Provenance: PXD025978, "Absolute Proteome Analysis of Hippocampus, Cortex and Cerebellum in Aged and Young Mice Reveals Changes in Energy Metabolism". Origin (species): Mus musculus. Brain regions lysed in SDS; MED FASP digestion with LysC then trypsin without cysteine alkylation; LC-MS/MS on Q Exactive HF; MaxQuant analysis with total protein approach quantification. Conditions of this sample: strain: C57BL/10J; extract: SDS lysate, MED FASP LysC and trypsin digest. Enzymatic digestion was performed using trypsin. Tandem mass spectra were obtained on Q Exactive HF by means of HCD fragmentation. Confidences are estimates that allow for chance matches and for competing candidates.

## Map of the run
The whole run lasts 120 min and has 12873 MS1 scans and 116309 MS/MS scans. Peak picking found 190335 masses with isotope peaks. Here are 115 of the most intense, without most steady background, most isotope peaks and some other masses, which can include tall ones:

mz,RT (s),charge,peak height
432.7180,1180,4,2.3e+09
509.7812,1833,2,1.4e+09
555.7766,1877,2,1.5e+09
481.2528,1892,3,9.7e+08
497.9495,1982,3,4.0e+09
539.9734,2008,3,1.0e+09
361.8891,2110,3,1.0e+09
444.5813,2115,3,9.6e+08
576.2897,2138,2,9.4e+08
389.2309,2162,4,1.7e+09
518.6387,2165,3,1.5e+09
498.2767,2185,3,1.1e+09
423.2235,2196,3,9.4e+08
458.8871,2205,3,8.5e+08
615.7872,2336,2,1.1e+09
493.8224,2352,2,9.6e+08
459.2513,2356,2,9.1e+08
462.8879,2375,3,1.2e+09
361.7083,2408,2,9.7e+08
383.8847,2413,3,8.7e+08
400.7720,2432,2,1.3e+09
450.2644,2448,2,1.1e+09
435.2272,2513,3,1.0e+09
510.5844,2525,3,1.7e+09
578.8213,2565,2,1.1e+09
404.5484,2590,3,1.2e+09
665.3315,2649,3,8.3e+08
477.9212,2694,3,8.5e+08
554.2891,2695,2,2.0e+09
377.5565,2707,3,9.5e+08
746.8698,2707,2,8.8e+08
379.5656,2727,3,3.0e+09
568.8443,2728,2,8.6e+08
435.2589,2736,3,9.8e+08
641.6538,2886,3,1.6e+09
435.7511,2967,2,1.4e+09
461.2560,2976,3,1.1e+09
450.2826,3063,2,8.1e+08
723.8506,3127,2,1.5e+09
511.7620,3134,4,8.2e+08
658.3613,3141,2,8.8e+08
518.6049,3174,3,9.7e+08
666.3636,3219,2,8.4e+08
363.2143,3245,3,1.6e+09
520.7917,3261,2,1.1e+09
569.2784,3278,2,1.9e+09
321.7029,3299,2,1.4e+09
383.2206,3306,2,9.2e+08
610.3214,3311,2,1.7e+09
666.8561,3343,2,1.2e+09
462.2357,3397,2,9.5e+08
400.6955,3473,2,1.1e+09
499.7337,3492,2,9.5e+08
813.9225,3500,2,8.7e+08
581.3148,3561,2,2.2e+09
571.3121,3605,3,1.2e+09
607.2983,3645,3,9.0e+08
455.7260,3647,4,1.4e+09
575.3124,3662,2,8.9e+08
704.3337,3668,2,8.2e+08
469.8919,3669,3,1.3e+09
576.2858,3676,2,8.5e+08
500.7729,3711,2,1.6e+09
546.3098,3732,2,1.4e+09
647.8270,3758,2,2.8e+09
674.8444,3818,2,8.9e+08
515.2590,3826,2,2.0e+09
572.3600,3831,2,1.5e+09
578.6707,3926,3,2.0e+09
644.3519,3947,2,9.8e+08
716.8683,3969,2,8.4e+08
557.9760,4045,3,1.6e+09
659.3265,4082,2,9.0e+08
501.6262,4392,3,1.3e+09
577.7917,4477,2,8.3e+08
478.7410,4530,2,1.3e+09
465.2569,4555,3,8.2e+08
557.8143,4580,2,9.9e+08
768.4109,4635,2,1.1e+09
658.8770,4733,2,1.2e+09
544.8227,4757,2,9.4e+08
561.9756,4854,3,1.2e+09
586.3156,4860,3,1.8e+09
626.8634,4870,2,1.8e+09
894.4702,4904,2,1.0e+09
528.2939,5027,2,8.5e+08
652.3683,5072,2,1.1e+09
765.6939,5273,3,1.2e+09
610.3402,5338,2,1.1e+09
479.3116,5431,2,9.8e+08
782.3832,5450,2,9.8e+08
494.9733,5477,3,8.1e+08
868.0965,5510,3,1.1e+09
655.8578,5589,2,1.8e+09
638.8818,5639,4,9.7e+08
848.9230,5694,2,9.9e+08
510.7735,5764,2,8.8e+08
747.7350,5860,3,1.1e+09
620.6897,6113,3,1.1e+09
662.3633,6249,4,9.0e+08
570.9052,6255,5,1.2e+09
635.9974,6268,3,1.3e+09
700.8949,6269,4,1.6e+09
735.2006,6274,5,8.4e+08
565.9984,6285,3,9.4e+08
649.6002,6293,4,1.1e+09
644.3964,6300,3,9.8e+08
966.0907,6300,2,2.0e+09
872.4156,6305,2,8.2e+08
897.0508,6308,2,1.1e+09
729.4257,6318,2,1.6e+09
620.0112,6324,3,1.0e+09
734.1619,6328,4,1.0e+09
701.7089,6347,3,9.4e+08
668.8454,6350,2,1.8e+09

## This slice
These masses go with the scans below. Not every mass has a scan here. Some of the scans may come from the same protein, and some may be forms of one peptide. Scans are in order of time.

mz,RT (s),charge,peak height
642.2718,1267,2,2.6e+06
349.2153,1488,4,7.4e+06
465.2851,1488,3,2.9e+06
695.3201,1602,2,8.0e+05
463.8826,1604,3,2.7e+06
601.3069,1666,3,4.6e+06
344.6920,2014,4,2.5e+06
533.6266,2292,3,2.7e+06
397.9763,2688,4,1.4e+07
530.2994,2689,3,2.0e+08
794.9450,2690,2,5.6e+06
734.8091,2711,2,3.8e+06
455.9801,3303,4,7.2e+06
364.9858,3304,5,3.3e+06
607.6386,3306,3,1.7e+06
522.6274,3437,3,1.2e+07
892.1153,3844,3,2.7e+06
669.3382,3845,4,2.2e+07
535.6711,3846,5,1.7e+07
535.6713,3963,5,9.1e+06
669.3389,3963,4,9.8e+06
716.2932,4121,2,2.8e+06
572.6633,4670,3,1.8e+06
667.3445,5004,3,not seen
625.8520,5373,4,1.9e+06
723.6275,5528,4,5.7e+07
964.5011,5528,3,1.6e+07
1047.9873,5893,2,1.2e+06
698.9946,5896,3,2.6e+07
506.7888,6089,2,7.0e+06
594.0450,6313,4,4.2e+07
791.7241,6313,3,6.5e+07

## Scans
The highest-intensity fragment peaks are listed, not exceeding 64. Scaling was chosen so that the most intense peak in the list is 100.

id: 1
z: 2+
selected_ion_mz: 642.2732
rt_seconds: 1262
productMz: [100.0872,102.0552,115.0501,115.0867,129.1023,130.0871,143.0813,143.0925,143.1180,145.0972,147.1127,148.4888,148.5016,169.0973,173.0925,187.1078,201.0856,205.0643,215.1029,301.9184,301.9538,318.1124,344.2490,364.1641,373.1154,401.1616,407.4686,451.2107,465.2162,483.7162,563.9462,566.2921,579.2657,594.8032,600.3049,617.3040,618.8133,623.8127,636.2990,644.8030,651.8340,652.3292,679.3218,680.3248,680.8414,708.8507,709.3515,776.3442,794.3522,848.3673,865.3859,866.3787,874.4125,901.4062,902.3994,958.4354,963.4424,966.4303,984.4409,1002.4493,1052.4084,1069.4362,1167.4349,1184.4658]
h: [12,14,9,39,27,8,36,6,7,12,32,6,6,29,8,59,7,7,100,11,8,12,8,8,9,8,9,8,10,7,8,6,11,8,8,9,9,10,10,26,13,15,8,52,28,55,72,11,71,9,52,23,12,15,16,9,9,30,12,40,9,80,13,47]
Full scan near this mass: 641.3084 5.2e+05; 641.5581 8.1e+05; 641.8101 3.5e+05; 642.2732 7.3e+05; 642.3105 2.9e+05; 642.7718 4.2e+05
Fragment assignments:
- y1-H2O, 129.1023
- y1-NH3, 130.0871
- int(TA-CO), 145.0972
- y1, 147.1127
- int(TA), 173.0925
- a2, 187.1078
- int(CT), 205.0643
- b2, 215.1029
- b3, 318.1124
- y3, 364.1641
- y4, 465.2162
- y9++, 483.7162
- y5, 579.2657
- y7-H2O, 776.3442
- y7, 794.3522
- y8-NH3, 848.3673
- y8, 865.3859
- y9, 966.4303
- y10-NH3, 1052.4084
- y10, 1069.4362
- y11-NH3, 1167.4349
- y11, 1184.4658
Potential peptides: {"VDCTANTNTCNK": "near certain, 99%"}
Protein: Protein disulfide-isomerase A3 (Pdia3, P27773)

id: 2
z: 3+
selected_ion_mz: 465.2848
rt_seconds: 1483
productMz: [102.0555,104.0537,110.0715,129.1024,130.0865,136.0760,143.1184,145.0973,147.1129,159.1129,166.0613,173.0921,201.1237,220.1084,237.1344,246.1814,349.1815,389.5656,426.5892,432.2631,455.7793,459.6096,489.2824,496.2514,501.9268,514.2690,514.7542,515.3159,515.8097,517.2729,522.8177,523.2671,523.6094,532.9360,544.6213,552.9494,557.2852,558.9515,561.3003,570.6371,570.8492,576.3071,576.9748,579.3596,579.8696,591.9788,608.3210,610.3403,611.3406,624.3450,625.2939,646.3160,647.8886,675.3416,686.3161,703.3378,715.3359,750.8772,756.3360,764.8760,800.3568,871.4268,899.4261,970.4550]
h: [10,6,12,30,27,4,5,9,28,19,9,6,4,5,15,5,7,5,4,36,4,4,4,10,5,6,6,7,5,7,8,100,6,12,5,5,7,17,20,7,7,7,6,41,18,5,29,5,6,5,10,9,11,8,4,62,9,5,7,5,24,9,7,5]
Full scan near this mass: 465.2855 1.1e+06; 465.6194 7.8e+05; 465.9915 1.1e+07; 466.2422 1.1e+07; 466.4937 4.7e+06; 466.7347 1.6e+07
Fragment assignments:
- imm H, 110.0715
- y1-H2O, 129.1024
- y1-NH3, 130.0865
- y1, 147.1129
- b2, 237.1344
- y11+++, 432.2631
- precursor-NH3+++, 459.6096
- y9++, 522.8177
- y10-NH3++, 570.8492
- y10++, 579.3596
- y11++, 647.8886
Potential peptides: {"VHIGRLTRNVTK": "very likely, 90%"}
Protein: RNA-binding protein with serine-rich domain 1 (Rnps1, Q99M28)

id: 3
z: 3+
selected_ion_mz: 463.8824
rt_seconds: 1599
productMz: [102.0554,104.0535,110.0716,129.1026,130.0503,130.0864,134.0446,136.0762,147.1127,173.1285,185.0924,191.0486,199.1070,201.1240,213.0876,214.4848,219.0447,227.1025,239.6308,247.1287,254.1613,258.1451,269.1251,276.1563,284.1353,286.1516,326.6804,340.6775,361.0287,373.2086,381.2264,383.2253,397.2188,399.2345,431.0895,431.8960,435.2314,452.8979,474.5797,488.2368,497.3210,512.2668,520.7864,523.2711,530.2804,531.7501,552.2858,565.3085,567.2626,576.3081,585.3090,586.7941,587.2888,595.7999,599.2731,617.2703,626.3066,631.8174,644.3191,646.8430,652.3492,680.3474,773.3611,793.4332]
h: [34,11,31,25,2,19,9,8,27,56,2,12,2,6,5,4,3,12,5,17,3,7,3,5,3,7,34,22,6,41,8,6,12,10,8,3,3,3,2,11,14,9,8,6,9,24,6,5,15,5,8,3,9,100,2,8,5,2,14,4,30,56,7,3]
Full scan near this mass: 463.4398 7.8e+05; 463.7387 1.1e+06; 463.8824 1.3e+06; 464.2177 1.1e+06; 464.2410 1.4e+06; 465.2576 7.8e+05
Fragment assignments:
- a1, 102.0554
- imm M, 104.0535
- y1-H2O, 129.1026
- y1-NH3, 130.0864
- y1, 147.1127
- y2-H2O, 258.1451
- b2-NH3, 269.1251
- y2, 276.1563
- b2, 286.1516
- y3, 373.2086
- b3-H2O, 381.2264
- b3, 399.2345
- y4, 488.2368
- b4-H2O, 512.2668
- b4, 530.2804
- y5-H2O, 599.2731
- y5, 617.2703
- b5-H2O, 626.3066
- b5, 644.3191
- b6, 773.3611
Potential peptides: {"ERIMNEEDPEK": "near certain, 99%"}
Protein: PAT complex subunit CCDC47 (Ccdc47, Q9D024)

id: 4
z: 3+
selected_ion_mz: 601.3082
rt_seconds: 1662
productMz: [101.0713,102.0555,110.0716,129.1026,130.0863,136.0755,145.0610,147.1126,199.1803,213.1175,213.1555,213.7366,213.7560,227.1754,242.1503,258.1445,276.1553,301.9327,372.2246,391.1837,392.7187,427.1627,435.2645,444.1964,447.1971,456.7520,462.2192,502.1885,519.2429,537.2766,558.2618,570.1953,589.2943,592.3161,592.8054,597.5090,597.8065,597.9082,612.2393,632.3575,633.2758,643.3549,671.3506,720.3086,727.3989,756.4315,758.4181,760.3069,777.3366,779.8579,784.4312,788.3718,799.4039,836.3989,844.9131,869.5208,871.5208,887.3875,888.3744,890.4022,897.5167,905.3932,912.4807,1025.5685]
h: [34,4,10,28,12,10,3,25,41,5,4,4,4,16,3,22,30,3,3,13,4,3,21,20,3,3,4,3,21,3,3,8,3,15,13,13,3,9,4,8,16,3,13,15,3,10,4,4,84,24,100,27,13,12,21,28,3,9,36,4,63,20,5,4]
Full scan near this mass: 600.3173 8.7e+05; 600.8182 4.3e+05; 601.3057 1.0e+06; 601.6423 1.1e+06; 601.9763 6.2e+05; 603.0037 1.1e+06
Fragment assignments:
- imm Q, 101.0713
- imm E, 102.0555
- y1-H2O, 129.1026
- y1-NH3, 130.0863
- int(SG), 145.0610
- y1, 147.1126
- a2, 199.1803
- b2, 227.1754
- int(LQ), 242.1503
- y2-H2O, 258.1445
- y2, 276.1553
- y3, 391.1837
- b7++, 392.7187
- y9-H2O++, 444.1964
- y4, 462.2192
- y5, 519.2429
- y7, 720.3086
- a7, 756.4315
- y8-NH3, 760.3069
- y8, 777.3366
- y15-NH3++, 779.8579
- b7, 784.4312
- y15++, 788.3718
- y16-NH3++, 836.3989
- y16++, 844.9131
- a8, 869.5208
- y9-H2O, 887.3875
- y9-NH3, 888.3744
- b8, 897.5167
- y9, 905.3932
- b9, 1025.5685
Potential peptides: {"ILQRESGIQGSNGADEK": "near certain, 99%"}
Protein: Zinc transporter ZIP12 (Slc39a12, Q5FWH7)

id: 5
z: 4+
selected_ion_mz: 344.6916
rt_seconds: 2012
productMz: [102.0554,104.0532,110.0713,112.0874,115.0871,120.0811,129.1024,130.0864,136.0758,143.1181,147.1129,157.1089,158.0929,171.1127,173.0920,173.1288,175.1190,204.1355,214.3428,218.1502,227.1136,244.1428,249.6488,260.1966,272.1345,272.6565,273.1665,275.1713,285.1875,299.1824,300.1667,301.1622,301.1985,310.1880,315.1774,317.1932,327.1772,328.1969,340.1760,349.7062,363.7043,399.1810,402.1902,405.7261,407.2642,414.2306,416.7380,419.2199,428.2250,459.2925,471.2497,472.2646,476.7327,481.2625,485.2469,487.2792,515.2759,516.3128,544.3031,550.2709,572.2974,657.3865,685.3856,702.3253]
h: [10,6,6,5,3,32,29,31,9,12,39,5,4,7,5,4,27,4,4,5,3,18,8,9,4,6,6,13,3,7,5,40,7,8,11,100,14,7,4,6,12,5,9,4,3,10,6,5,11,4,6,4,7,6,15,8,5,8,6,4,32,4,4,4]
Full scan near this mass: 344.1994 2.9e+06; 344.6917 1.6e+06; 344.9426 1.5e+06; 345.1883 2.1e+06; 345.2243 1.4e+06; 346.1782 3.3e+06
Fragment assignments:
- imm E, 102.0554
- imm R-NH3, 112.0874
- imm F, 120.0811
- y1-H2O, 129.1024
- y1-NH3, 130.0864
- y1, 147.1129
- y3++, 204.1355
- b4++, 249.6488
- y2, 260.1966
- b5++, 299.1824
- b6++, 363.7043
- y3, 407.2642
- b7-H2O++, 419.2199
- b7++, 428.2250
- b8-NH3++, 476.7327
- b4-NH3, 481.2625
- b8++, 485.2469
- y9-H2O++, 544.3031
- b9-NH3++, 550.2709
Potential peptides: {"NRARVEENFLK": "near certain, 99%"}
Protein: PAT complex subunit CCDC47 (Ccdc47, Q9D024)

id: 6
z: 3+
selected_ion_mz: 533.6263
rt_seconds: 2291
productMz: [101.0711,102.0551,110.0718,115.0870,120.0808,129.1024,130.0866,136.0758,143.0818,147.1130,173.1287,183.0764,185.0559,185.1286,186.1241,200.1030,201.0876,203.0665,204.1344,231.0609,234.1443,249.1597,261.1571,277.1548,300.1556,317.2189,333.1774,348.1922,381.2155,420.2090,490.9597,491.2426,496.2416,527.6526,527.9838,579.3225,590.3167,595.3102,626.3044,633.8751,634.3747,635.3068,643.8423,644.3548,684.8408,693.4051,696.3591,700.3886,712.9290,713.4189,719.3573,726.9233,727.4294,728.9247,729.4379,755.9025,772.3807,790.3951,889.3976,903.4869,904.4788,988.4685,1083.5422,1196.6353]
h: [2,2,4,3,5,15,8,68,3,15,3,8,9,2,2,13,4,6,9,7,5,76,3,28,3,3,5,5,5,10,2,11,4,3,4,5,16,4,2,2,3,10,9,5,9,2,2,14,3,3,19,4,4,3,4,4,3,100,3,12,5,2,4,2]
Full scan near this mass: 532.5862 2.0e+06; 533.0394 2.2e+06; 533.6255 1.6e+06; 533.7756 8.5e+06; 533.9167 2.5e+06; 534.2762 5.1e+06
Fragment assignments:
- imm Q, 101.0711
- imm E, 102.0551
- y1-H2O, 129.1024
- y1-NH3, 130.0866
- y1, 147.1130
- b2-NH3, 183.0764
- y2-H2O, 186.1241
- b2, 200.1030
- y2, 204.1344
- y3, 317.2189
- y11++, 579.3225
- y12++, 643.8423
- y13++, 700.3886
- y14-NH3++, 755.9025
Potential peptides: {"AQLENASRVNAQIGK": "near certain, 99%"}
Protein: Erythrocyte membrane protein band 4.1 like 4b (Epb41l4b, A2ALK6)
Another precursor seems to contribute: YLAEVASGEK, 2+, precursor 533.78. Ions: b2 277.1548, y3 333.1774, b3 348.1922, y4 420.2090, y5 491.2426, y6 590.3167, y7 719.3573, y8 790.3951

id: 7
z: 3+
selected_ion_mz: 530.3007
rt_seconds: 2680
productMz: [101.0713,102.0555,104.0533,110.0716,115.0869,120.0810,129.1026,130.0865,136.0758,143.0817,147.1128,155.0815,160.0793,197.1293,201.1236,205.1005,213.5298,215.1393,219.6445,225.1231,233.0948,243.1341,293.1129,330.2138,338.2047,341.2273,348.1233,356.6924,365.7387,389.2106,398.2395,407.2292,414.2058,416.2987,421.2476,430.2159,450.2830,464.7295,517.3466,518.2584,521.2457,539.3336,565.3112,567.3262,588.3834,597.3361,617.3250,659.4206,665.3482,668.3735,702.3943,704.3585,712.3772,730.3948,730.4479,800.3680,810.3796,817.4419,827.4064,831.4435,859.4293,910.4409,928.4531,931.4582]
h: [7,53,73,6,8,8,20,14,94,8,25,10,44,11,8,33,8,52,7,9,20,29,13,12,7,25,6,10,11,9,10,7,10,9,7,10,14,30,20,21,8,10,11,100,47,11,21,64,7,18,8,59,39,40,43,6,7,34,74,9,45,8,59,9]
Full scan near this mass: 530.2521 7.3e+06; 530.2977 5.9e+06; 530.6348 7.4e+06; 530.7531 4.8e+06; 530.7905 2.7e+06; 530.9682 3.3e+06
Fragment assignments:
- imm E, 102.0555
- int(AA-CO), 115.0869
- y1-H2O, 129.1026
- y1-NH3, 130.0865
- imm Y, 136.0758
- int(AA), 143.0817
- y1, 147.1128
- b4++, 219.6445
- int(EY), 293.1129
- y6++, 330.2138
- b3, 341.2273
- b6-H2O++, 356.6924
- y3, 416.2987
- b7++, 430.2159
- y4, 517.3466
- a5, 539.3336
- b5, 567.3262
- y5, 588.3834
- y6, 659.4206
- b12++, 665.3482
- a6, 702.3943
- b6-H2O, 712.3772
- b6, 730.3948
- y7, 730.4479
- b7, 859.4293
Potential peptides: {"RLAPEYEAAATRLK": "near certain, 99%"}
Protein: Protein disulfide-isomerase A3 (Pdia3, P27773)
Another precursor seems to contribute: MTDFDRFK, 2+, precursor 530.25. Ions: b2 233.0948, b3 348.1233, y3 450.2830, y4 565.3112, y6 827.4064, y7 928.4531

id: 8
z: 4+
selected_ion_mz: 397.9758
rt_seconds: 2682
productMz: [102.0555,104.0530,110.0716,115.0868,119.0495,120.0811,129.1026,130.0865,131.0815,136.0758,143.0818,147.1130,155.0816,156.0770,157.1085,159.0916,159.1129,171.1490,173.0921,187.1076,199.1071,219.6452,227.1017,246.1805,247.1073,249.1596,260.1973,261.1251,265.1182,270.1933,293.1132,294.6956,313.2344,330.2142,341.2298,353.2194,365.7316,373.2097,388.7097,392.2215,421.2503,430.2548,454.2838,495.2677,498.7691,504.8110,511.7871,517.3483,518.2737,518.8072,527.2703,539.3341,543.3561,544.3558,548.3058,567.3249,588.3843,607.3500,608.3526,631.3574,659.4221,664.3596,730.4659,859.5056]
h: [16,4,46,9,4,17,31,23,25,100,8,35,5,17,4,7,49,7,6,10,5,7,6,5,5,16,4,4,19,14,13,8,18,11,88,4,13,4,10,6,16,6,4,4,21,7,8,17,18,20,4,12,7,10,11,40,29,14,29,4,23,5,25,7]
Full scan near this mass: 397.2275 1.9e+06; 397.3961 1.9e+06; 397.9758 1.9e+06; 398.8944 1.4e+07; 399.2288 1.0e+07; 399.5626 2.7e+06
The same neutral mass as scan 7, in a different charge state and at about the same time. Shared peaks include scan 7's b3, b4++, b5, y1, y4, y5, y6 and y6++.
Fragment assignments:
- imm E, 102.0555
- int(AA-CO), 115.0868
- y1-H2O, 129.1026
- y1-NH3, 130.0865
- imm Y, 136.0758
- int(AA), 143.0818
- y1, 147.1130
- int(AT-H2O), 155.0816
- int(AT), 173.0921
- int(PE-CO), 199.1071
- b4++, 219.6452
- int(PE), 227.1017
- y2, 260.1973
- int(EY-CO), 265.1182
- b2, 270.1933
- int(EY), 293.1132
- y5++, 294.6956
- a3, 313.2344
- y6++, 330.2142
- b3, 341.2298
- y7++, 365.7316
- y8++, 430.2548
- y9++, 511.7871
- y4, 517.3483
- a5, 539.3341
- b5, 567.3249
- y5, 588.3843
- y6, 659.4221
- y7, 730.4659
- y8, 859.5056
Potential peptides: {"RLAPEYEAAATRLK": "near certain, 99%"}
Protein: Protein disulfide-isomerase A3 (Pdia3, P27773)

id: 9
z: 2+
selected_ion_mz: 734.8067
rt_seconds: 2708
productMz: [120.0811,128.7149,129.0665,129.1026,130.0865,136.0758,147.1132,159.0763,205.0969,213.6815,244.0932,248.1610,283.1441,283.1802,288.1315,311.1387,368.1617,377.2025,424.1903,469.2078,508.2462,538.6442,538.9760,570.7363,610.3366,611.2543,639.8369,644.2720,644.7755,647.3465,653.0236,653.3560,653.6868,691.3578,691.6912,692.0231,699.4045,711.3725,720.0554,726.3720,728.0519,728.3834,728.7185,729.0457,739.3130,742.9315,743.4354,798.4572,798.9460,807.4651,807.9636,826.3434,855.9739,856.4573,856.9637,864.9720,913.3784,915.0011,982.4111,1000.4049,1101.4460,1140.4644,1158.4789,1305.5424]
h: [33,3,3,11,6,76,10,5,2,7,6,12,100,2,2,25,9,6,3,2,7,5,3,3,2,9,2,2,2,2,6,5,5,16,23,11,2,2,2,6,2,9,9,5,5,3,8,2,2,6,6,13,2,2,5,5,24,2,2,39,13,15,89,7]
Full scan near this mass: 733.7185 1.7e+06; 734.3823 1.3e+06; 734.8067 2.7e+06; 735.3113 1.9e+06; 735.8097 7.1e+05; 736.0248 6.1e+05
Fragment assignments:
- imm F, 120.0811
- y1-H2O, 129.1026
- y1-NH3, 130.0865
- imm Y, 136.0758
- y1, 147.1132
- int(GT), 159.0763
- int(FG), 205.0969
- y2, 248.1610
- a2, 283.1441
- b2, 311.1387
- b3, 368.1617
- y3, 377.2025
- b4, 469.2078
- y4, 508.2462
- y11-H2O++, 570.7363
- y5, 611.2543
- y12-H2O++, 644.2720
- y12-H2O++ isotope, 644.7755
- y6, 739.3130
- y7, 826.3434
- y8, 913.3784
- y9-H2O, 982.4111
- y9, 1000.4049
- y10, 1101.4460
- y11-H2O, 1140.4644
- y11, 1158.4789
- y12, 1305.5424
Potential peptides: {"YFGTSSSQCMETK": "near certain, 99%"}
Protein: Zinc transporter ZIP12 (Slc39a12, Q5FWH7)

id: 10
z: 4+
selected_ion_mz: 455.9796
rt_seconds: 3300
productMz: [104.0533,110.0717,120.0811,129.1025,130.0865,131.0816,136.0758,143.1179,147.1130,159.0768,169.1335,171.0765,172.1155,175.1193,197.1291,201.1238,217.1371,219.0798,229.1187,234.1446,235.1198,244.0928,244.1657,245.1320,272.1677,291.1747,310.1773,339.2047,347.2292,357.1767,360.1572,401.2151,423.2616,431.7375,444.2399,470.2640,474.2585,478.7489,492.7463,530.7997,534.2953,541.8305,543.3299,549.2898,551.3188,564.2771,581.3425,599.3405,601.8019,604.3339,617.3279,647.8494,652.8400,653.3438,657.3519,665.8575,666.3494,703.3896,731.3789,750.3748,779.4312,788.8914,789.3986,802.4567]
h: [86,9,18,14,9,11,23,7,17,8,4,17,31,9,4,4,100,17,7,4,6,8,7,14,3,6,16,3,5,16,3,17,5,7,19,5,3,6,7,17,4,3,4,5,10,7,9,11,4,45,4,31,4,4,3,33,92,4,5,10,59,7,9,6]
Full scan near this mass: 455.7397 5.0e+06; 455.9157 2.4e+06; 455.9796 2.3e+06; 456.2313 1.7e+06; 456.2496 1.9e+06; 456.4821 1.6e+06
Fragment assignments:
- imm M, 104.0533
- imm H, 110.0717
- y1-H2O, 129.1025
- y1-NH3, 130.0865
- y1, 147.1130
- a2, 217.1371
- y2, 234.1446
- b2, 245.1320
- y5++, 291.1747
- y3, 347.2292
- b3, 360.1572
- y11+++, 444.2399
- y5, 581.3425
- y10++, 617.3279
- y11++, 665.8575
- y12++, 731.3789
- int(PVERMH), 750.3748
- y13++, 788.8914
- y13++ isotope, 789.3986
Potential peptides: {"MIDMPVERMHPHLSK": "near certain, 99%"}
Protein: RNA-binding protein with serine-rich domain 1 (Rnps1, Q99M28)
Another precursor seems to contribute: ASFLRAGVYPER, 3+, precursor 455.91. Ions: b2 159.0768, y1 175.1193, y3 401.2151, y4 564.2771, b7 703.3896, b8 802.4567

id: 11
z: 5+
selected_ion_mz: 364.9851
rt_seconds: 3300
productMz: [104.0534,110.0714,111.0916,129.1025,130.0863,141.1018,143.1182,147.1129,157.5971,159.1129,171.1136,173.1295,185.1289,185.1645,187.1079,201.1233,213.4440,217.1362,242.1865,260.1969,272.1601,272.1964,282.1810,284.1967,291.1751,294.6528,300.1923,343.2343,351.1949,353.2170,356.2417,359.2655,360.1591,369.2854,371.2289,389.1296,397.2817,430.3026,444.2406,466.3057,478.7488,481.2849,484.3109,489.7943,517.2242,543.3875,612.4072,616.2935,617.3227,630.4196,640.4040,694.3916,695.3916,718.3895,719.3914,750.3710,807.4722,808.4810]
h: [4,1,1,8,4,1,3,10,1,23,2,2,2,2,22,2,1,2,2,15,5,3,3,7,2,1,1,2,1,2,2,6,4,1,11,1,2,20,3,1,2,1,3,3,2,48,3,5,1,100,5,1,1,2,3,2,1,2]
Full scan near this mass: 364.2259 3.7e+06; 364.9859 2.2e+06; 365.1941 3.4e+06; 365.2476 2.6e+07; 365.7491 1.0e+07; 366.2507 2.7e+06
Same neutral mass as scan 10, at another charge and at about the same time. Recurring here: scan 10's b3, y1, y5++, y10++ and y11+++.
Fragment assignments:
- imm M, 104.0534
- imm H, 110.0714
- y1-H2O, 129.1025
- y1-NH3, 130.0863
- y1, 147.1129
- a2, 217.1362
- y5++, 291.1751
- y6-NH3++, 351.1949
- b3, 360.1591
- y11+++, 444.2406
- y10++, 617.3227
Potential peptides: {"MIDMPVERMHPHLSK": "very likely, 90%"}
Protein: RNA-binding protein with serine-rich domain 1 (Rnps1, Q99M28)
Another precursor seems to contribute: LGIIYRDLK, 3+, precursor 364.23. Ions: b2 171.1136, y2 260.1969, b3 284.1967, b4 397.2817, y5 694.3916, y6 807.4722

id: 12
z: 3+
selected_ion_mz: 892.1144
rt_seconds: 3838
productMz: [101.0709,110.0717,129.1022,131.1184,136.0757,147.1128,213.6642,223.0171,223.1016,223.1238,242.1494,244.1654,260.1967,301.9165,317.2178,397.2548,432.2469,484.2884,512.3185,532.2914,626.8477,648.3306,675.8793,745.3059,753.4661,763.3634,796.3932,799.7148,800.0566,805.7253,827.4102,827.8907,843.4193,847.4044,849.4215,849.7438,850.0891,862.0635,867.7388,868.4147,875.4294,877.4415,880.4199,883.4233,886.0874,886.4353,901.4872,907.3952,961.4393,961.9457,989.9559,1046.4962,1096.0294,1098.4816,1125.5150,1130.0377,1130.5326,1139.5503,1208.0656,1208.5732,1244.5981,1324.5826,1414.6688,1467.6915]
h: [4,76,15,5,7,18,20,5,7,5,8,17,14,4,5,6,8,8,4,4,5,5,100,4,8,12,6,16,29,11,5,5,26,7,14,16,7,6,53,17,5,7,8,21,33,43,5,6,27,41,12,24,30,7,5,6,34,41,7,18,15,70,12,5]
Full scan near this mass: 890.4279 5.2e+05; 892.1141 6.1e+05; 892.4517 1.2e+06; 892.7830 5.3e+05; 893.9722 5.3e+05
Fragment assignments:
- imm H, 110.0717
- y1-H2O, 129.1022
- imm Y, 136.0757
- y1, 147.1128
- y2, 260.1967
- y3, 397.2548
- y4, 484.2884
- b4, 532.2914
- y13++, 675.8793
- y7, 753.4661
- b7, 847.4044
- b16++, 868.4147
- precursor-NH3+++, 886.4353
- b18++, 961.4393
- b18++ isotope, 961.9457
- b19++, 989.9559
- b10, 1046.4962
- b21++, 1096.0294
- b22-H2O++, 1130.5326
- b22++, 1139.5503
- b23++, 1208.0656
- b23++ isotope, 1208.5732
- b12, 1324.5826
Potential peptides: {"IFRDGEEAGAYDGPRTADGIVSHLK": "very likely, 90%"}
Protein: Protein disulfide-isomerase A3 (Pdia3, P27773)

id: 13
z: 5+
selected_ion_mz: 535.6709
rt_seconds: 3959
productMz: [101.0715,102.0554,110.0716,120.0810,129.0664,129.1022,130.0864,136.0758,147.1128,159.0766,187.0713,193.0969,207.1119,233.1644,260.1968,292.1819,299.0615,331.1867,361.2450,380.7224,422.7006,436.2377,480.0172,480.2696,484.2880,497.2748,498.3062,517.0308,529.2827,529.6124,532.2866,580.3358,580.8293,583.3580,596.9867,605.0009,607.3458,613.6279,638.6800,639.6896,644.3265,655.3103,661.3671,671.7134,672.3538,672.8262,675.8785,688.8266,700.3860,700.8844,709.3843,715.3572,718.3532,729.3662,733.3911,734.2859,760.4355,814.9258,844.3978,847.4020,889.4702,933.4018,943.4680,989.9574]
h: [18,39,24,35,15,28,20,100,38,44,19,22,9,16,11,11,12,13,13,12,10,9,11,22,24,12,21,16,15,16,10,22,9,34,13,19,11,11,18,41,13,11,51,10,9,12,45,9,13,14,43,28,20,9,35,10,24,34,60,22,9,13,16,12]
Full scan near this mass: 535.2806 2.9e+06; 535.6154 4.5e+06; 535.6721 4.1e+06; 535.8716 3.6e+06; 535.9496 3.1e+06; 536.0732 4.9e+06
Same neutral mass as scan 12, in a different charge state, but 2 min later. Shared peaks include scan 12's b4, b7, b19++, y1, y2, y4 and y13++.
Fragment assignments:
- imm E, 102.0554
- imm H, 110.0716
- imm F, 120.0810
- y1-H2O, 129.1022
- y1-NH3, 130.0864
- imm Y, 136.0758
- y1, 147.1128
- a2, 233.1644
- y2, 260.1968
- y5++, 292.1819
- y4, 484.2880
- b4, 532.2866
- y5, 583.3580
- y13++, 675.8785
- b6, 718.3532
- y14++, 733.3911
- y15++, 814.9258
- b7, 847.4020
- b19++, 989.9574
Potential peptides: {"IFRDGEEAGAYDGPRTADGIVSHLK": "very likely, 90%"}
Protein: Protein disulfide-isomerase A3 (Pdia3, P27773)

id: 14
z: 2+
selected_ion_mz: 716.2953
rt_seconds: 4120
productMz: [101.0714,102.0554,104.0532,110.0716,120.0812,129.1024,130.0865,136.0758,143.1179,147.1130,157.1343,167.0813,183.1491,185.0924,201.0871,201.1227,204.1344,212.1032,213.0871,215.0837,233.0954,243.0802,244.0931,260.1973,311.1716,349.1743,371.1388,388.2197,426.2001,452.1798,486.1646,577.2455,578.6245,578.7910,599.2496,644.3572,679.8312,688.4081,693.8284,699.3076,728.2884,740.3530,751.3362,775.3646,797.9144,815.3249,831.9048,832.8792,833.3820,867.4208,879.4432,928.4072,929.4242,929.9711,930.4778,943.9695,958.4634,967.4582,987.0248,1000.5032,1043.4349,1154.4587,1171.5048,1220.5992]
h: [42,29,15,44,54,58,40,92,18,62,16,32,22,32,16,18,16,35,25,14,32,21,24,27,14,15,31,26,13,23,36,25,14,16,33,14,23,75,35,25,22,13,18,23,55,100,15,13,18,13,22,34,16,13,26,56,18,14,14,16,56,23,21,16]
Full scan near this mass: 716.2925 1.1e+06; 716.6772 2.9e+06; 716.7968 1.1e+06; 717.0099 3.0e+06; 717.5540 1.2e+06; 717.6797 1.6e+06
Fragment assignments:
- imm Q, 101.0714
- a1, 102.0554
- imm M, 104.0532
- imm F, 120.0812
- y1-H2O, 129.1024
- y1-NH3, 130.0865
- y1, 147.1130
- a2, 233.0954
- b2-H2O, 243.0802
- y3, 349.1743
- b3-H2O, 371.1388
- y4, 452.1798
- b4-H2O, 486.1646
- y10-H2O++, 577.2455
- y5, 599.2496
- y6, 728.2884
- y7, 815.3249
- y8, 928.4072
- y9, 1043.4349
- y10-NH3, 1154.4587
- y10, 1171.5048
Potential peptides: {"EMQDLSEFCSDK": "near certain, 99%"}
Protein: PAT complex subunit CCDC47 (Ccdc47, Q9D024)

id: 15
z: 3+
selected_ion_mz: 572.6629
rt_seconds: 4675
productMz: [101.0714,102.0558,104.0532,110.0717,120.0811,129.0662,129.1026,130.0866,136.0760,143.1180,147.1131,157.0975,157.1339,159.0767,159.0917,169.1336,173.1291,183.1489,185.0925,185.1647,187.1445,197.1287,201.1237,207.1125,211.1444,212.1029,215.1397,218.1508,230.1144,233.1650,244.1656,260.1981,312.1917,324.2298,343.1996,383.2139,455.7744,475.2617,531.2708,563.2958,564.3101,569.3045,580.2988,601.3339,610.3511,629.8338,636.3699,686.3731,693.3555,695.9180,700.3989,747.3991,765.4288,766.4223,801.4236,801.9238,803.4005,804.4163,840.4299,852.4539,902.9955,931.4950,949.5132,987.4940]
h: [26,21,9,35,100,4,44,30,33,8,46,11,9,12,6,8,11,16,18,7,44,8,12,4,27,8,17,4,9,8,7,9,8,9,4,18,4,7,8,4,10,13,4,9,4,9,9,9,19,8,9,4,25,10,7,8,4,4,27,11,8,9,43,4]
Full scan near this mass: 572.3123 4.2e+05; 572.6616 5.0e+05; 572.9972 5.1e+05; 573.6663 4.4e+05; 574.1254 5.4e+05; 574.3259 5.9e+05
Fragment assignments:
- imm Q, 101.0714
- imm H, 110.0717
- y1-H2O, 129.1026
- y1-NH3, 130.0866
- y1, 147.1131
- a2, 187.1445
- b2-H2O, 197.1287
- b2, 215.1397
- int(TPL), 312.1917
- int(PLL), 324.2298
- b3, 343.1996
- y7++, 383.2139
- y9++, 475.2617
- y5, 569.3045
- b6-H2O, 636.3699
- y7, 765.4288
- y8, 852.4539
- y9-H2O, 931.4950
- y9, 949.5132
Potential peptides: {"TLQTPLLPSPVADHVK": "very likely, 90%"}
Protein: Erythrocyte membrane protein band 4.1 like 4b (Epb41l4b, A2ALK6)

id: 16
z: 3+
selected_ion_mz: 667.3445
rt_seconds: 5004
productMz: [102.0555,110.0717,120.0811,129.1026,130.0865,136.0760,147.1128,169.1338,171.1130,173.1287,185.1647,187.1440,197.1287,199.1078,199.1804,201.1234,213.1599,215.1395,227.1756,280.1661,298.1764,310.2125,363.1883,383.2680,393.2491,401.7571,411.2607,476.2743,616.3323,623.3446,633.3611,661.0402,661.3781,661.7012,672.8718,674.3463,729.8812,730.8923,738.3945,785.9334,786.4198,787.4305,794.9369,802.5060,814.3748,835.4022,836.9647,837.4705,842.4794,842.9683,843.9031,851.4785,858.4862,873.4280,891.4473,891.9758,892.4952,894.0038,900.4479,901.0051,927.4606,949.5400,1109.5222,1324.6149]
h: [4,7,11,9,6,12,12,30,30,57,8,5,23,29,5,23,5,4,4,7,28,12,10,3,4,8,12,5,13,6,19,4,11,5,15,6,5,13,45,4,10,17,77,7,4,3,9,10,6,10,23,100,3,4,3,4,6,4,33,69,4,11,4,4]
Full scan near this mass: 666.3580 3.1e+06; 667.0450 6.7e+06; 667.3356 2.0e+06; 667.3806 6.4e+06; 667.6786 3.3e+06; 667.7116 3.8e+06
Fragment assignments:
- imm E, 102.0555
- imm F, 120.0811
- y1-H2O, 129.1026
- y1-NH3, 130.0865
- imm Y, 136.0760
- y1, 147.1128
- a2, 173.1287
- b2, 201.1234
- y3, 363.1883
- y4, 476.2743
- y5, 623.3446
- y14-NH3++, 835.4022
- y14++, 843.9031
- y7, 873.4280
- y15-H2O++, 891.4473
- y15++, 900.4479
- b16++, 927.4606
Potential peptides: {"SLLGLRQDEDSYFLSEK": "likely, 80%"}
Protein: Zinc transporter ZIP12 (Slc39a12, Q5FWH7), if the peptide is right

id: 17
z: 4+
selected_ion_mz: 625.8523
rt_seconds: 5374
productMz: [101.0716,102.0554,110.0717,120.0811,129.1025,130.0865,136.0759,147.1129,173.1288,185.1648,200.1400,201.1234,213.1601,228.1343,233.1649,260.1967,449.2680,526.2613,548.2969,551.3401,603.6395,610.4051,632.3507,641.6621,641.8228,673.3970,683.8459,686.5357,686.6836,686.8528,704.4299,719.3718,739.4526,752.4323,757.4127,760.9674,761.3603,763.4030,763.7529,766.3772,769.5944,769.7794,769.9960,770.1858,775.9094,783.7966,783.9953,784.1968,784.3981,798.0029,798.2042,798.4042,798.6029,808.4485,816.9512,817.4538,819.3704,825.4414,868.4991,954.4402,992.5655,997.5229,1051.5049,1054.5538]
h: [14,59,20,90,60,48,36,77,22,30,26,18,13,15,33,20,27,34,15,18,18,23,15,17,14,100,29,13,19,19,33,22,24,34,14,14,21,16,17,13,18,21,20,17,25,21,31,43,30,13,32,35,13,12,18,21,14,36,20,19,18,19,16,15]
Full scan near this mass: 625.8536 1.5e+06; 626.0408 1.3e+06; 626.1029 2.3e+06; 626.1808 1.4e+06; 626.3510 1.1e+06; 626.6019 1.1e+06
Fragment assignments:
- imm Q, 101.0716
- imm E, 102.0554
- imm F, 120.0811
- y1-H2O, 129.1025
- y1-NH3, 130.0865
- y1, 147.1129
- a2, 185.1648
- b2, 213.1601
- b4-NH3++, 233.1649
- y2, 260.1967
- y12+++, 449.2680
- y10++, 551.3401
- b5, 610.4051
- y12++, 673.3970
- b6, 739.4526
- y14++, 752.4323
- y20+++, 763.4030
- y15-NH3++, 808.4485
- y15++, 816.9512
- y15++ isotope, 817.4538
- b7, 868.4991
- b8, 997.5229
- b9, 1054.5538
Potential peptides: {"VIRLQEEEGTPFTAIREASLLK": "very likely, 90%"}
Protein: Cyclin-dependent kinase 14 (Cdk14, O35495)

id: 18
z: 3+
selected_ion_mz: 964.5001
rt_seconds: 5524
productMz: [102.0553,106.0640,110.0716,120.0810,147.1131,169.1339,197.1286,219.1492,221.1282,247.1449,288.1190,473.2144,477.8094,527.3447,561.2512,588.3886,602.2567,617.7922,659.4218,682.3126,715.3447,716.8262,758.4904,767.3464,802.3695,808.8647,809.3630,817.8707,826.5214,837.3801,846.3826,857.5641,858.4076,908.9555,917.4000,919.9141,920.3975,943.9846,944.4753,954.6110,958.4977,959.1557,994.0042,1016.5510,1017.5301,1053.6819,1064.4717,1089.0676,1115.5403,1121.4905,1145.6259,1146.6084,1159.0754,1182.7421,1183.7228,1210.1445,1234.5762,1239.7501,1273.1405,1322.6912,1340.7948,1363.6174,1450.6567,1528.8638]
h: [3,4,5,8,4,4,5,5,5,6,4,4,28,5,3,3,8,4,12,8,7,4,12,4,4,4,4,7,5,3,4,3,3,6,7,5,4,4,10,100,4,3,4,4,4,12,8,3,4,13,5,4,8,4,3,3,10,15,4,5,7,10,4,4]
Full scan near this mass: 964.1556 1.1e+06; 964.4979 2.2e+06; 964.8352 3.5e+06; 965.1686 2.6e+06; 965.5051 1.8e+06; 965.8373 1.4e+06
Fragment assignments:
- imm E, 102.0553
- imm H, 110.0716
- imm F, 120.0810
- y1, 147.1131
- int(VP-CO), 169.1339
- int(VP), 197.1286
- a2, 221.1282
- int(TGE), 288.1190
- b4, 473.2144
- y9++, 477.8094
- y10++, 527.3447
- b10++, 561.2512
- y5, 588.3886
- b5, 602.2567
- b11++, 617.7922
- y6, 659.4218
- b12++, 682.3126
- b6, 715.3447
- b13-H2O++, 716.8262
- y7, 758.4904
- b14-H2O++, 767.3464
- b7, 802.3695
- b15-H2O++, 817.8707
- b16-H2O++, 846.3826
- y8, 857.5641
- b8, 917.4000
- b17++, 919.9141
- y9, 954.6110
- precursor-H2O+++, 958.4977
- y10, 1053.6819
- b9, 1064.4717
- y21++, 1089.0676
- b10, 1121.4905
- y22++, 1145.6259
- y23++, 1210.1445
- b11, 1234.5762
- y12, 1239.7501
- y13, 1340.7948
- b12, 1363.6174
- b13, 1450.6567
- y15, 1528.8638
Potential peptides: {"TFSHELSDFGLESTTGEVPVVAIRTAK": "near certain, 99%"}
Protein: Protein disulfide-isomerase A3 (Pdia3, P27773)

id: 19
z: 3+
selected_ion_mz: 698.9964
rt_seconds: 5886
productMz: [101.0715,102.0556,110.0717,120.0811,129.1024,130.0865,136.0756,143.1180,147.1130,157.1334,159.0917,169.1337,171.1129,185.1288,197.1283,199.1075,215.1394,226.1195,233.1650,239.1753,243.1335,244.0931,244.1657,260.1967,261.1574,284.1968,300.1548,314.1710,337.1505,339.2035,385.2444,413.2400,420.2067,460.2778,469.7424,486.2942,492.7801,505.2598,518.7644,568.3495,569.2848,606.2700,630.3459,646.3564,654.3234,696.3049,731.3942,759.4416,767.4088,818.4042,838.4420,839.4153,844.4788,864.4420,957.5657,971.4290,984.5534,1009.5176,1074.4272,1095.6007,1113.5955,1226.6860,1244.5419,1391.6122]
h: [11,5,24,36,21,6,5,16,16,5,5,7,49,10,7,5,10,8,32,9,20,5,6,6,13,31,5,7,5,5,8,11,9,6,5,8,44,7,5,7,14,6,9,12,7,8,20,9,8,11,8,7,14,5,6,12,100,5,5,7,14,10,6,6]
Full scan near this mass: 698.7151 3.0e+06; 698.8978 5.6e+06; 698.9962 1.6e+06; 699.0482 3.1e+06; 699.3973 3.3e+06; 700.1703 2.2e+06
Fragment assignments:
- imm Q, 101.0715
- imm E, 102.0556
- imm H, 110.0717
- imm F, 120.0811
- y1-H2O, 129.1024
- y1-NH3, 130.0865
- y1, 147.1130
- a2, 233.1650
- b2, 261.1574
- y5, 606.2700
- y12++, 696.3049
- y8, 971.4290
- y9, 1074.4272
- y11, 1244.5419
- y12, 1391.6122
Potential peptides: {"FIQDSIFGLCPHMTEDNK": "very likely, 90%"}
Protein: Protein disulfide-isomerase A3 (Pdia3, P27773)
Another precursor seems to contribute: VALEPQLWELAK, 2+, precursor 698.90. Ions: b2 171.1129, b3 284.1968, b4 413.2400, y4 460.2778, y5 646.3564, y6 759.4416, y8 984.5534, y9 1113.5955

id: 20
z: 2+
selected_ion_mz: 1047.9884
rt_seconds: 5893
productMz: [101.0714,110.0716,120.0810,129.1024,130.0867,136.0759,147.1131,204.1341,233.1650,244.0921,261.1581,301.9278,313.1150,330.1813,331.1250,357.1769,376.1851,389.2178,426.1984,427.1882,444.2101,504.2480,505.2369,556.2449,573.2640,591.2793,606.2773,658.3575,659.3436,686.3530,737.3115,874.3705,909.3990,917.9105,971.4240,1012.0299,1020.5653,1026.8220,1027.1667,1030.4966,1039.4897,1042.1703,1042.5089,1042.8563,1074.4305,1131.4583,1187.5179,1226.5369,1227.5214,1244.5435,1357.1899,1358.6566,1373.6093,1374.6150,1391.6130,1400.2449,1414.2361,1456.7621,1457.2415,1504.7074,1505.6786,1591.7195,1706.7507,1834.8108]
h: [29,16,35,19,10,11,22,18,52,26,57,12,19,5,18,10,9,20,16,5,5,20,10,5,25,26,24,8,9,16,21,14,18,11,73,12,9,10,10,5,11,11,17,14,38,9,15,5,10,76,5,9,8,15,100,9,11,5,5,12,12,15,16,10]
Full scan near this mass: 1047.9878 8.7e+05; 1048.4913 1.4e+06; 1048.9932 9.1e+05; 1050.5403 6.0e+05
The same neutral mass as scan 19, at another charge and at about the same time. Recurring here: that scan's b2, y1, y5, y8, y9, y11 and y12.
Fragment assignments:
- imm Q, 101.0714
- imm H, 110.0716
- imm F, 120.0810
- y1-H2O, 129.1024
- y1-NH3, 130.0867
- y1, 147.1131
- a2, 233.1650
- int(QD), 244.0921
- b2, 261.1581
- int(QDS-H2O), 313.1150
- int(QDS), 331.1250
- int(IQD), 357.1769
- y3, 376.1851
- b3, 389.2178
- int(IQDS), 444.2101
- b4, 504.2480
- b5-H2O, 573.2640
- b5, 591.2793
- y5, 606.2773
- b6-H2O, 686.3530
- y6, 737.3115
- y7, 874.3705
- b16-NH3++, 909.3990
- b16++, 917.9105
- y8, 971.4240
- y9, 1074.4305
- y10, 1187.5179
- y11-H2O, 1226.5369
- y11-NH3, 1227.5214
- y11, 1244.5435
- b12, 1358.6566
- y12-H2O, 1373.6093
- y12, 1391.6130
- y13, 1504.7074
- y14, 1591.7195
- y15, 1706.7507
- b16, 1834.8108
Potential peptides: {"FIQDSIFGLCPHMTEDNK": "near certain, 99%"}
Protein: Protein disulfide-isomerase A3 (Pdia3, P27773)

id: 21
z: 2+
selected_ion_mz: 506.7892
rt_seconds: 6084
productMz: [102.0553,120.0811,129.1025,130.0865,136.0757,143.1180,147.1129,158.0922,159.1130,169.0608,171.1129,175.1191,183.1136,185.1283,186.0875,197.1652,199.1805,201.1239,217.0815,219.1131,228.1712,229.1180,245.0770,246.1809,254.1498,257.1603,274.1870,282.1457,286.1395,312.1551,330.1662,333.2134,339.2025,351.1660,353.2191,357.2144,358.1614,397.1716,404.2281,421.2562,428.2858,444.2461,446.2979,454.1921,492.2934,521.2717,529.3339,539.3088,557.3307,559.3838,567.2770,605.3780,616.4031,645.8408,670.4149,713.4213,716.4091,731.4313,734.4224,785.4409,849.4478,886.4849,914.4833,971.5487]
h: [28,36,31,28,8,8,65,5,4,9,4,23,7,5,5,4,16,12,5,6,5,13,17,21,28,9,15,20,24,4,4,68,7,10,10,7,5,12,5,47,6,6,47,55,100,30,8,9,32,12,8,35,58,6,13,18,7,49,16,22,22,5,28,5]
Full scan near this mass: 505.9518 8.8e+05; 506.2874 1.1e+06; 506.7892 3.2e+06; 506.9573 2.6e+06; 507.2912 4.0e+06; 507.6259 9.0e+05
Fragment assignments:
- y1-H2O, 129.1025
- y1-NH3, 130.0865
- y1, 147.1129
- y2, 246.1809
- a3, 254.1498
- b3, 282.1457
- int(PST), 286.1395
- y3, 333.2134
- y7-H2O++, 357.2144
- y4-H2O, 428.2858
- y4, 446.2979
- y5-H2O, 529.3339
- b6, 567.2770
- y7-H2O, 713.4213
- y7, 731.4313
Potential peptides: {"SPPPSTLSVK": "near certain, 98%"}
Protein: High mobility group nucleosome-binding domain-containing protein 3 (Hmgn3, A0A087WSB8)
Another precursor seems to contribute: KVESLLDELAFVR, 3+, precursor 506.96. Ions: y1 175.1191, b2 228.1712, y2 274.1870, y3 421.2562, b4 444.2461, y4 492.2934, b5 557.3307, y5 605.3780, b6 670.4149, y6 734.4224, b7 785.4409, y7 849.4478, b8 914.4833

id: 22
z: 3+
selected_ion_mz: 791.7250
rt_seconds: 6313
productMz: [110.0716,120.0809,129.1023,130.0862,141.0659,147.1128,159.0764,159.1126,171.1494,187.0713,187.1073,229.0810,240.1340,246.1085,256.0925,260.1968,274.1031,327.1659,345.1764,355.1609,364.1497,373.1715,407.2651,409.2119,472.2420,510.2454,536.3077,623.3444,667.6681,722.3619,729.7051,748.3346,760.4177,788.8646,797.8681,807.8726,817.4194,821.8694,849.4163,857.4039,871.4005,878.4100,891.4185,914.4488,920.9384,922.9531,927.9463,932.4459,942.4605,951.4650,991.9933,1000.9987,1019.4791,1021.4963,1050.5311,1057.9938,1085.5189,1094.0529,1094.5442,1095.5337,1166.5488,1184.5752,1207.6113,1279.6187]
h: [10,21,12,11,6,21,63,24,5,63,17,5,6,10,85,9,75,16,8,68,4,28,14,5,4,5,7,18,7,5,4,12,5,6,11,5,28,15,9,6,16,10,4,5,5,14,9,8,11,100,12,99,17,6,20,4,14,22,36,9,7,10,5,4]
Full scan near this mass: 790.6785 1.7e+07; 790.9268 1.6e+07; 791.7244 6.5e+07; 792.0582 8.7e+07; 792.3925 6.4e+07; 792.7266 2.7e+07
Fragment assignments:
- imm H, 110.0716
- imm F, 120.0809
- y1-H2O, 129.1023
- y1-NH3, 130.0862
- y1, 147.1128
- a2, 159.0764
- int(SV-CO), 159.1126
- b2, 187.0713
- int(SV), 187.1073
- a3, 246.1085
- b3-H2O, 256.0925
- y2, 260.1968
- b3, 274.1031
- a4, 345.1764
- b4-H2O, 355.1609
- int(SEF), 364.1497
- b4, 373.1715
- y3, 407.2651
- y7++, 409.2119
- b5, 472.2420
- y9++, 510.2454
- y4, 536.3077
- y5, 623.3444
- y19+++, 729.7051
- y7, 817.4194
- y14++, 849.4163
- y15++, 922.9531
- y8, 932.4459
- y16-H2O++, 942.4605
- y16++, 951.4650
- y17-H2O++, 991.9933
- y17++, 1000.9987
- y9, 1019.4791
- y18++, 1050.5311
- y19++, 1094.0529
- y10, 1166.5488
- b11, 1207.6113
Potential peptides: {"DASVVGFFRDLFSDGHSEFLK": "near certain, 99%"}
Protein: Protein disulfide-isomerase A3 (Pdia3, P27773)

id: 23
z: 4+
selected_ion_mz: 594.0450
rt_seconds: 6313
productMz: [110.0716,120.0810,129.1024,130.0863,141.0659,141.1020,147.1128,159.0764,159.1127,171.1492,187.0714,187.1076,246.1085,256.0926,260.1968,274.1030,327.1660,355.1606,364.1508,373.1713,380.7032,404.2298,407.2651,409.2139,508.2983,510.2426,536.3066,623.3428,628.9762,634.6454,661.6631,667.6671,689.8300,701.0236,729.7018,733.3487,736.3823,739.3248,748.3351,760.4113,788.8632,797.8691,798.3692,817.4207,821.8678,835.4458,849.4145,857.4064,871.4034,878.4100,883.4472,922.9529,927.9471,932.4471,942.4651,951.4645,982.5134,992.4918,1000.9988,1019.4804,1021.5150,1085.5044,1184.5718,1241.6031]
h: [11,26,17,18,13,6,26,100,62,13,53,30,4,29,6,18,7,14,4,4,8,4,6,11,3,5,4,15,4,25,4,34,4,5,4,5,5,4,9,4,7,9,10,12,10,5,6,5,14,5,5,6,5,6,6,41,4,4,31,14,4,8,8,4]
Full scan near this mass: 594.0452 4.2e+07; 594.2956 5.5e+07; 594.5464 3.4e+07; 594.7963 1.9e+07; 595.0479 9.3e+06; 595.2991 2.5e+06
Same neutral mass as scan 22, in a different charge state and at about the same time. Recurring here: that scan's y8, y9, y9++, y14++, y15++, y16++, y17++ and y19+++.
Fragment assignments:
- imm H, 110.0716
- imm F, 120.0810
- y1-H2O, 129.1024
- y1-NH3, 130.0863
- y1, 147.1128
- a2, 159.0764
- int(SV-CO), 159.1127
- b2, 187.0714
- int(SV), 187.1076
- a3, 246.1085
- b3-H2O, 256.0926
- y2, 260.1968
- b3, 274.1030
- b4-H2O, 355.1606
- int(SEF), 364.1508
- b4, 373.1713
- y6++, 380.7032
- y3, 407.2651
- y7++, 409.2139
- y9++, 510.2426
- y4, 536.3066
- y5, 623.3428
- y16+++, 634.6454
- y17+++, 667.6671
- y19+++, 729.7018
- y7, 817.4207
- y14++, 849.4145
- y15++, 922.9529
- y8, 932.4471
- y16-H2O++, 942.4651
- y16++, 951.4645
- y17-NH3++, 992.4918
- y17++, 1000.9988
- y9, 1019.4804
Potential peptides: {"DASVVGFFRDLFSDGHSEFLK": "near certain, 99%"}
Protein: Protein disulfide-isomerase A3 (Pdia3, P27773)

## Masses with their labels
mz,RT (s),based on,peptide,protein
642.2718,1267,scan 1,VDCTANTNTCNK,Pdia3
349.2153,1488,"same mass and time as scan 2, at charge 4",VHIGRLTRNVTK,Rnps1
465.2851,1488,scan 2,VHIGRLTRNVTK,Rnps1
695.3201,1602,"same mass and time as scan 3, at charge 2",ERIMNEEDPEK,Ccdc47
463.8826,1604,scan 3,ERIMNEEDPEK,Ccdc47
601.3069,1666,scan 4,ILQRESGIQGSNGADEK,Slc39a12
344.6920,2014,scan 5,NRARVEENFLK,Ccdc47
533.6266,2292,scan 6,AQLENASRVNAQIGK,Epb41l4b
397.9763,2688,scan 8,RLAPEYEAAATRLK,Pdia3
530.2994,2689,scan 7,RLAPEYEAAATRLK,Pdia3
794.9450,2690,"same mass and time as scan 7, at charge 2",RLAPEYEAAATRLK,Pdia3
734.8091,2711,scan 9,YFGTSSSQCMETK,Slc39a12
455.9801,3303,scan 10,MIDMPVERMHPHLSK,Rnps1
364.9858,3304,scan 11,MIDMPVERMHPHLSK,Rnps1
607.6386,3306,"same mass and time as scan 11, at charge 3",MIDMPVERMHPHLSK,Rnps1
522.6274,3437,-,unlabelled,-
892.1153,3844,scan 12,IFRDGEEAGAYDGPRTADGIVSHLK,Pdia3
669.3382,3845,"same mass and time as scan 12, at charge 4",IFRDGEEAGAYDGPRTADGIVSHLK,Pdia3
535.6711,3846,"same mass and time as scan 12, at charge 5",IFRDGEEAGAYDGPRTADGIVSHLK,Pdia3
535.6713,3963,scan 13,IFRDGEEAGAYDGPRTADGIVSHLK,Pdia3
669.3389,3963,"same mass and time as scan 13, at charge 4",IFRDGEEAGAYDGPRTADGIVSHLK,Pdia3
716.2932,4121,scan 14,EMQDLSEFCSDK,Ccdc47
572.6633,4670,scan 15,TLQTPLLPSPVADHVK,Epb41l4b
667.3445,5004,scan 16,SLLGLRQDEDSYFLSEK (uncertain),"Slc39a12, if the peptide is right"
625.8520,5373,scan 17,VIRLQEEEGTPFTAIREASLLK,Cdk14
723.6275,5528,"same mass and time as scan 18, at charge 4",TFSHELSDFGLESTTGEVPVVAIRTAK,Pdia3
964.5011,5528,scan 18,TFSHELSDFGLESTTGEVPVVAIRTAK,Pdia3
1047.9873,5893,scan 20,FIQDSIFGLCPHMTEDNK,Pdia3
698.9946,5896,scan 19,FIQDSIFGLCPHMTEDNK,Pdia3
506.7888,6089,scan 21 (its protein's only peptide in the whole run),SPPPSTLSVK,Hmgn3 (rests on one peptide)
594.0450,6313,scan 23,DASVVGFFRDLFSDGHSEFLK,Pdia3
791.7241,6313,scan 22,DASVVGFFRDLFSDGHSEFLK,Pdia3

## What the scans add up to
- Scans 1, 7, 8, 12, 13, 18, 19, 20, 22 and 23: 6 peptides of Protein disulfide-isomerase A3 (Pdia3, P27773). These scans cover residues 62-75, 83-94, 105-129, 153-173, 235-252 and 306-332 of its 505 residues.
- Scans 2, 10 and 11: 2 peptides of RNA-binding protein with serine-rich domain 1 (Rnps1, Q99M28). These scans cover residues 163-174 and 189-203 of its 305 residues.
- Scans 3, 5 and 14: 3 peptides of PAT complex subunit CCDC47 (Ccdc47, Q9D024). These scans cover residues 275-286, 409-419 and 442-452 of its 483 residues.
- Scans 4 and 9: 2 peptides of Zinc transporter ZIP12 (Slc39a12, Q5FWH7). These scans cover residues 173-202 of its 689 residues. Scan 16 may belong here too.
- Scans 6 and 15: 2 peptides of Erythrocyte membrane protein band 4.1 like 4b (Epb41l4b, A2ALK6). These scans cover residues 589-604 and 610-624 of its 899 residues.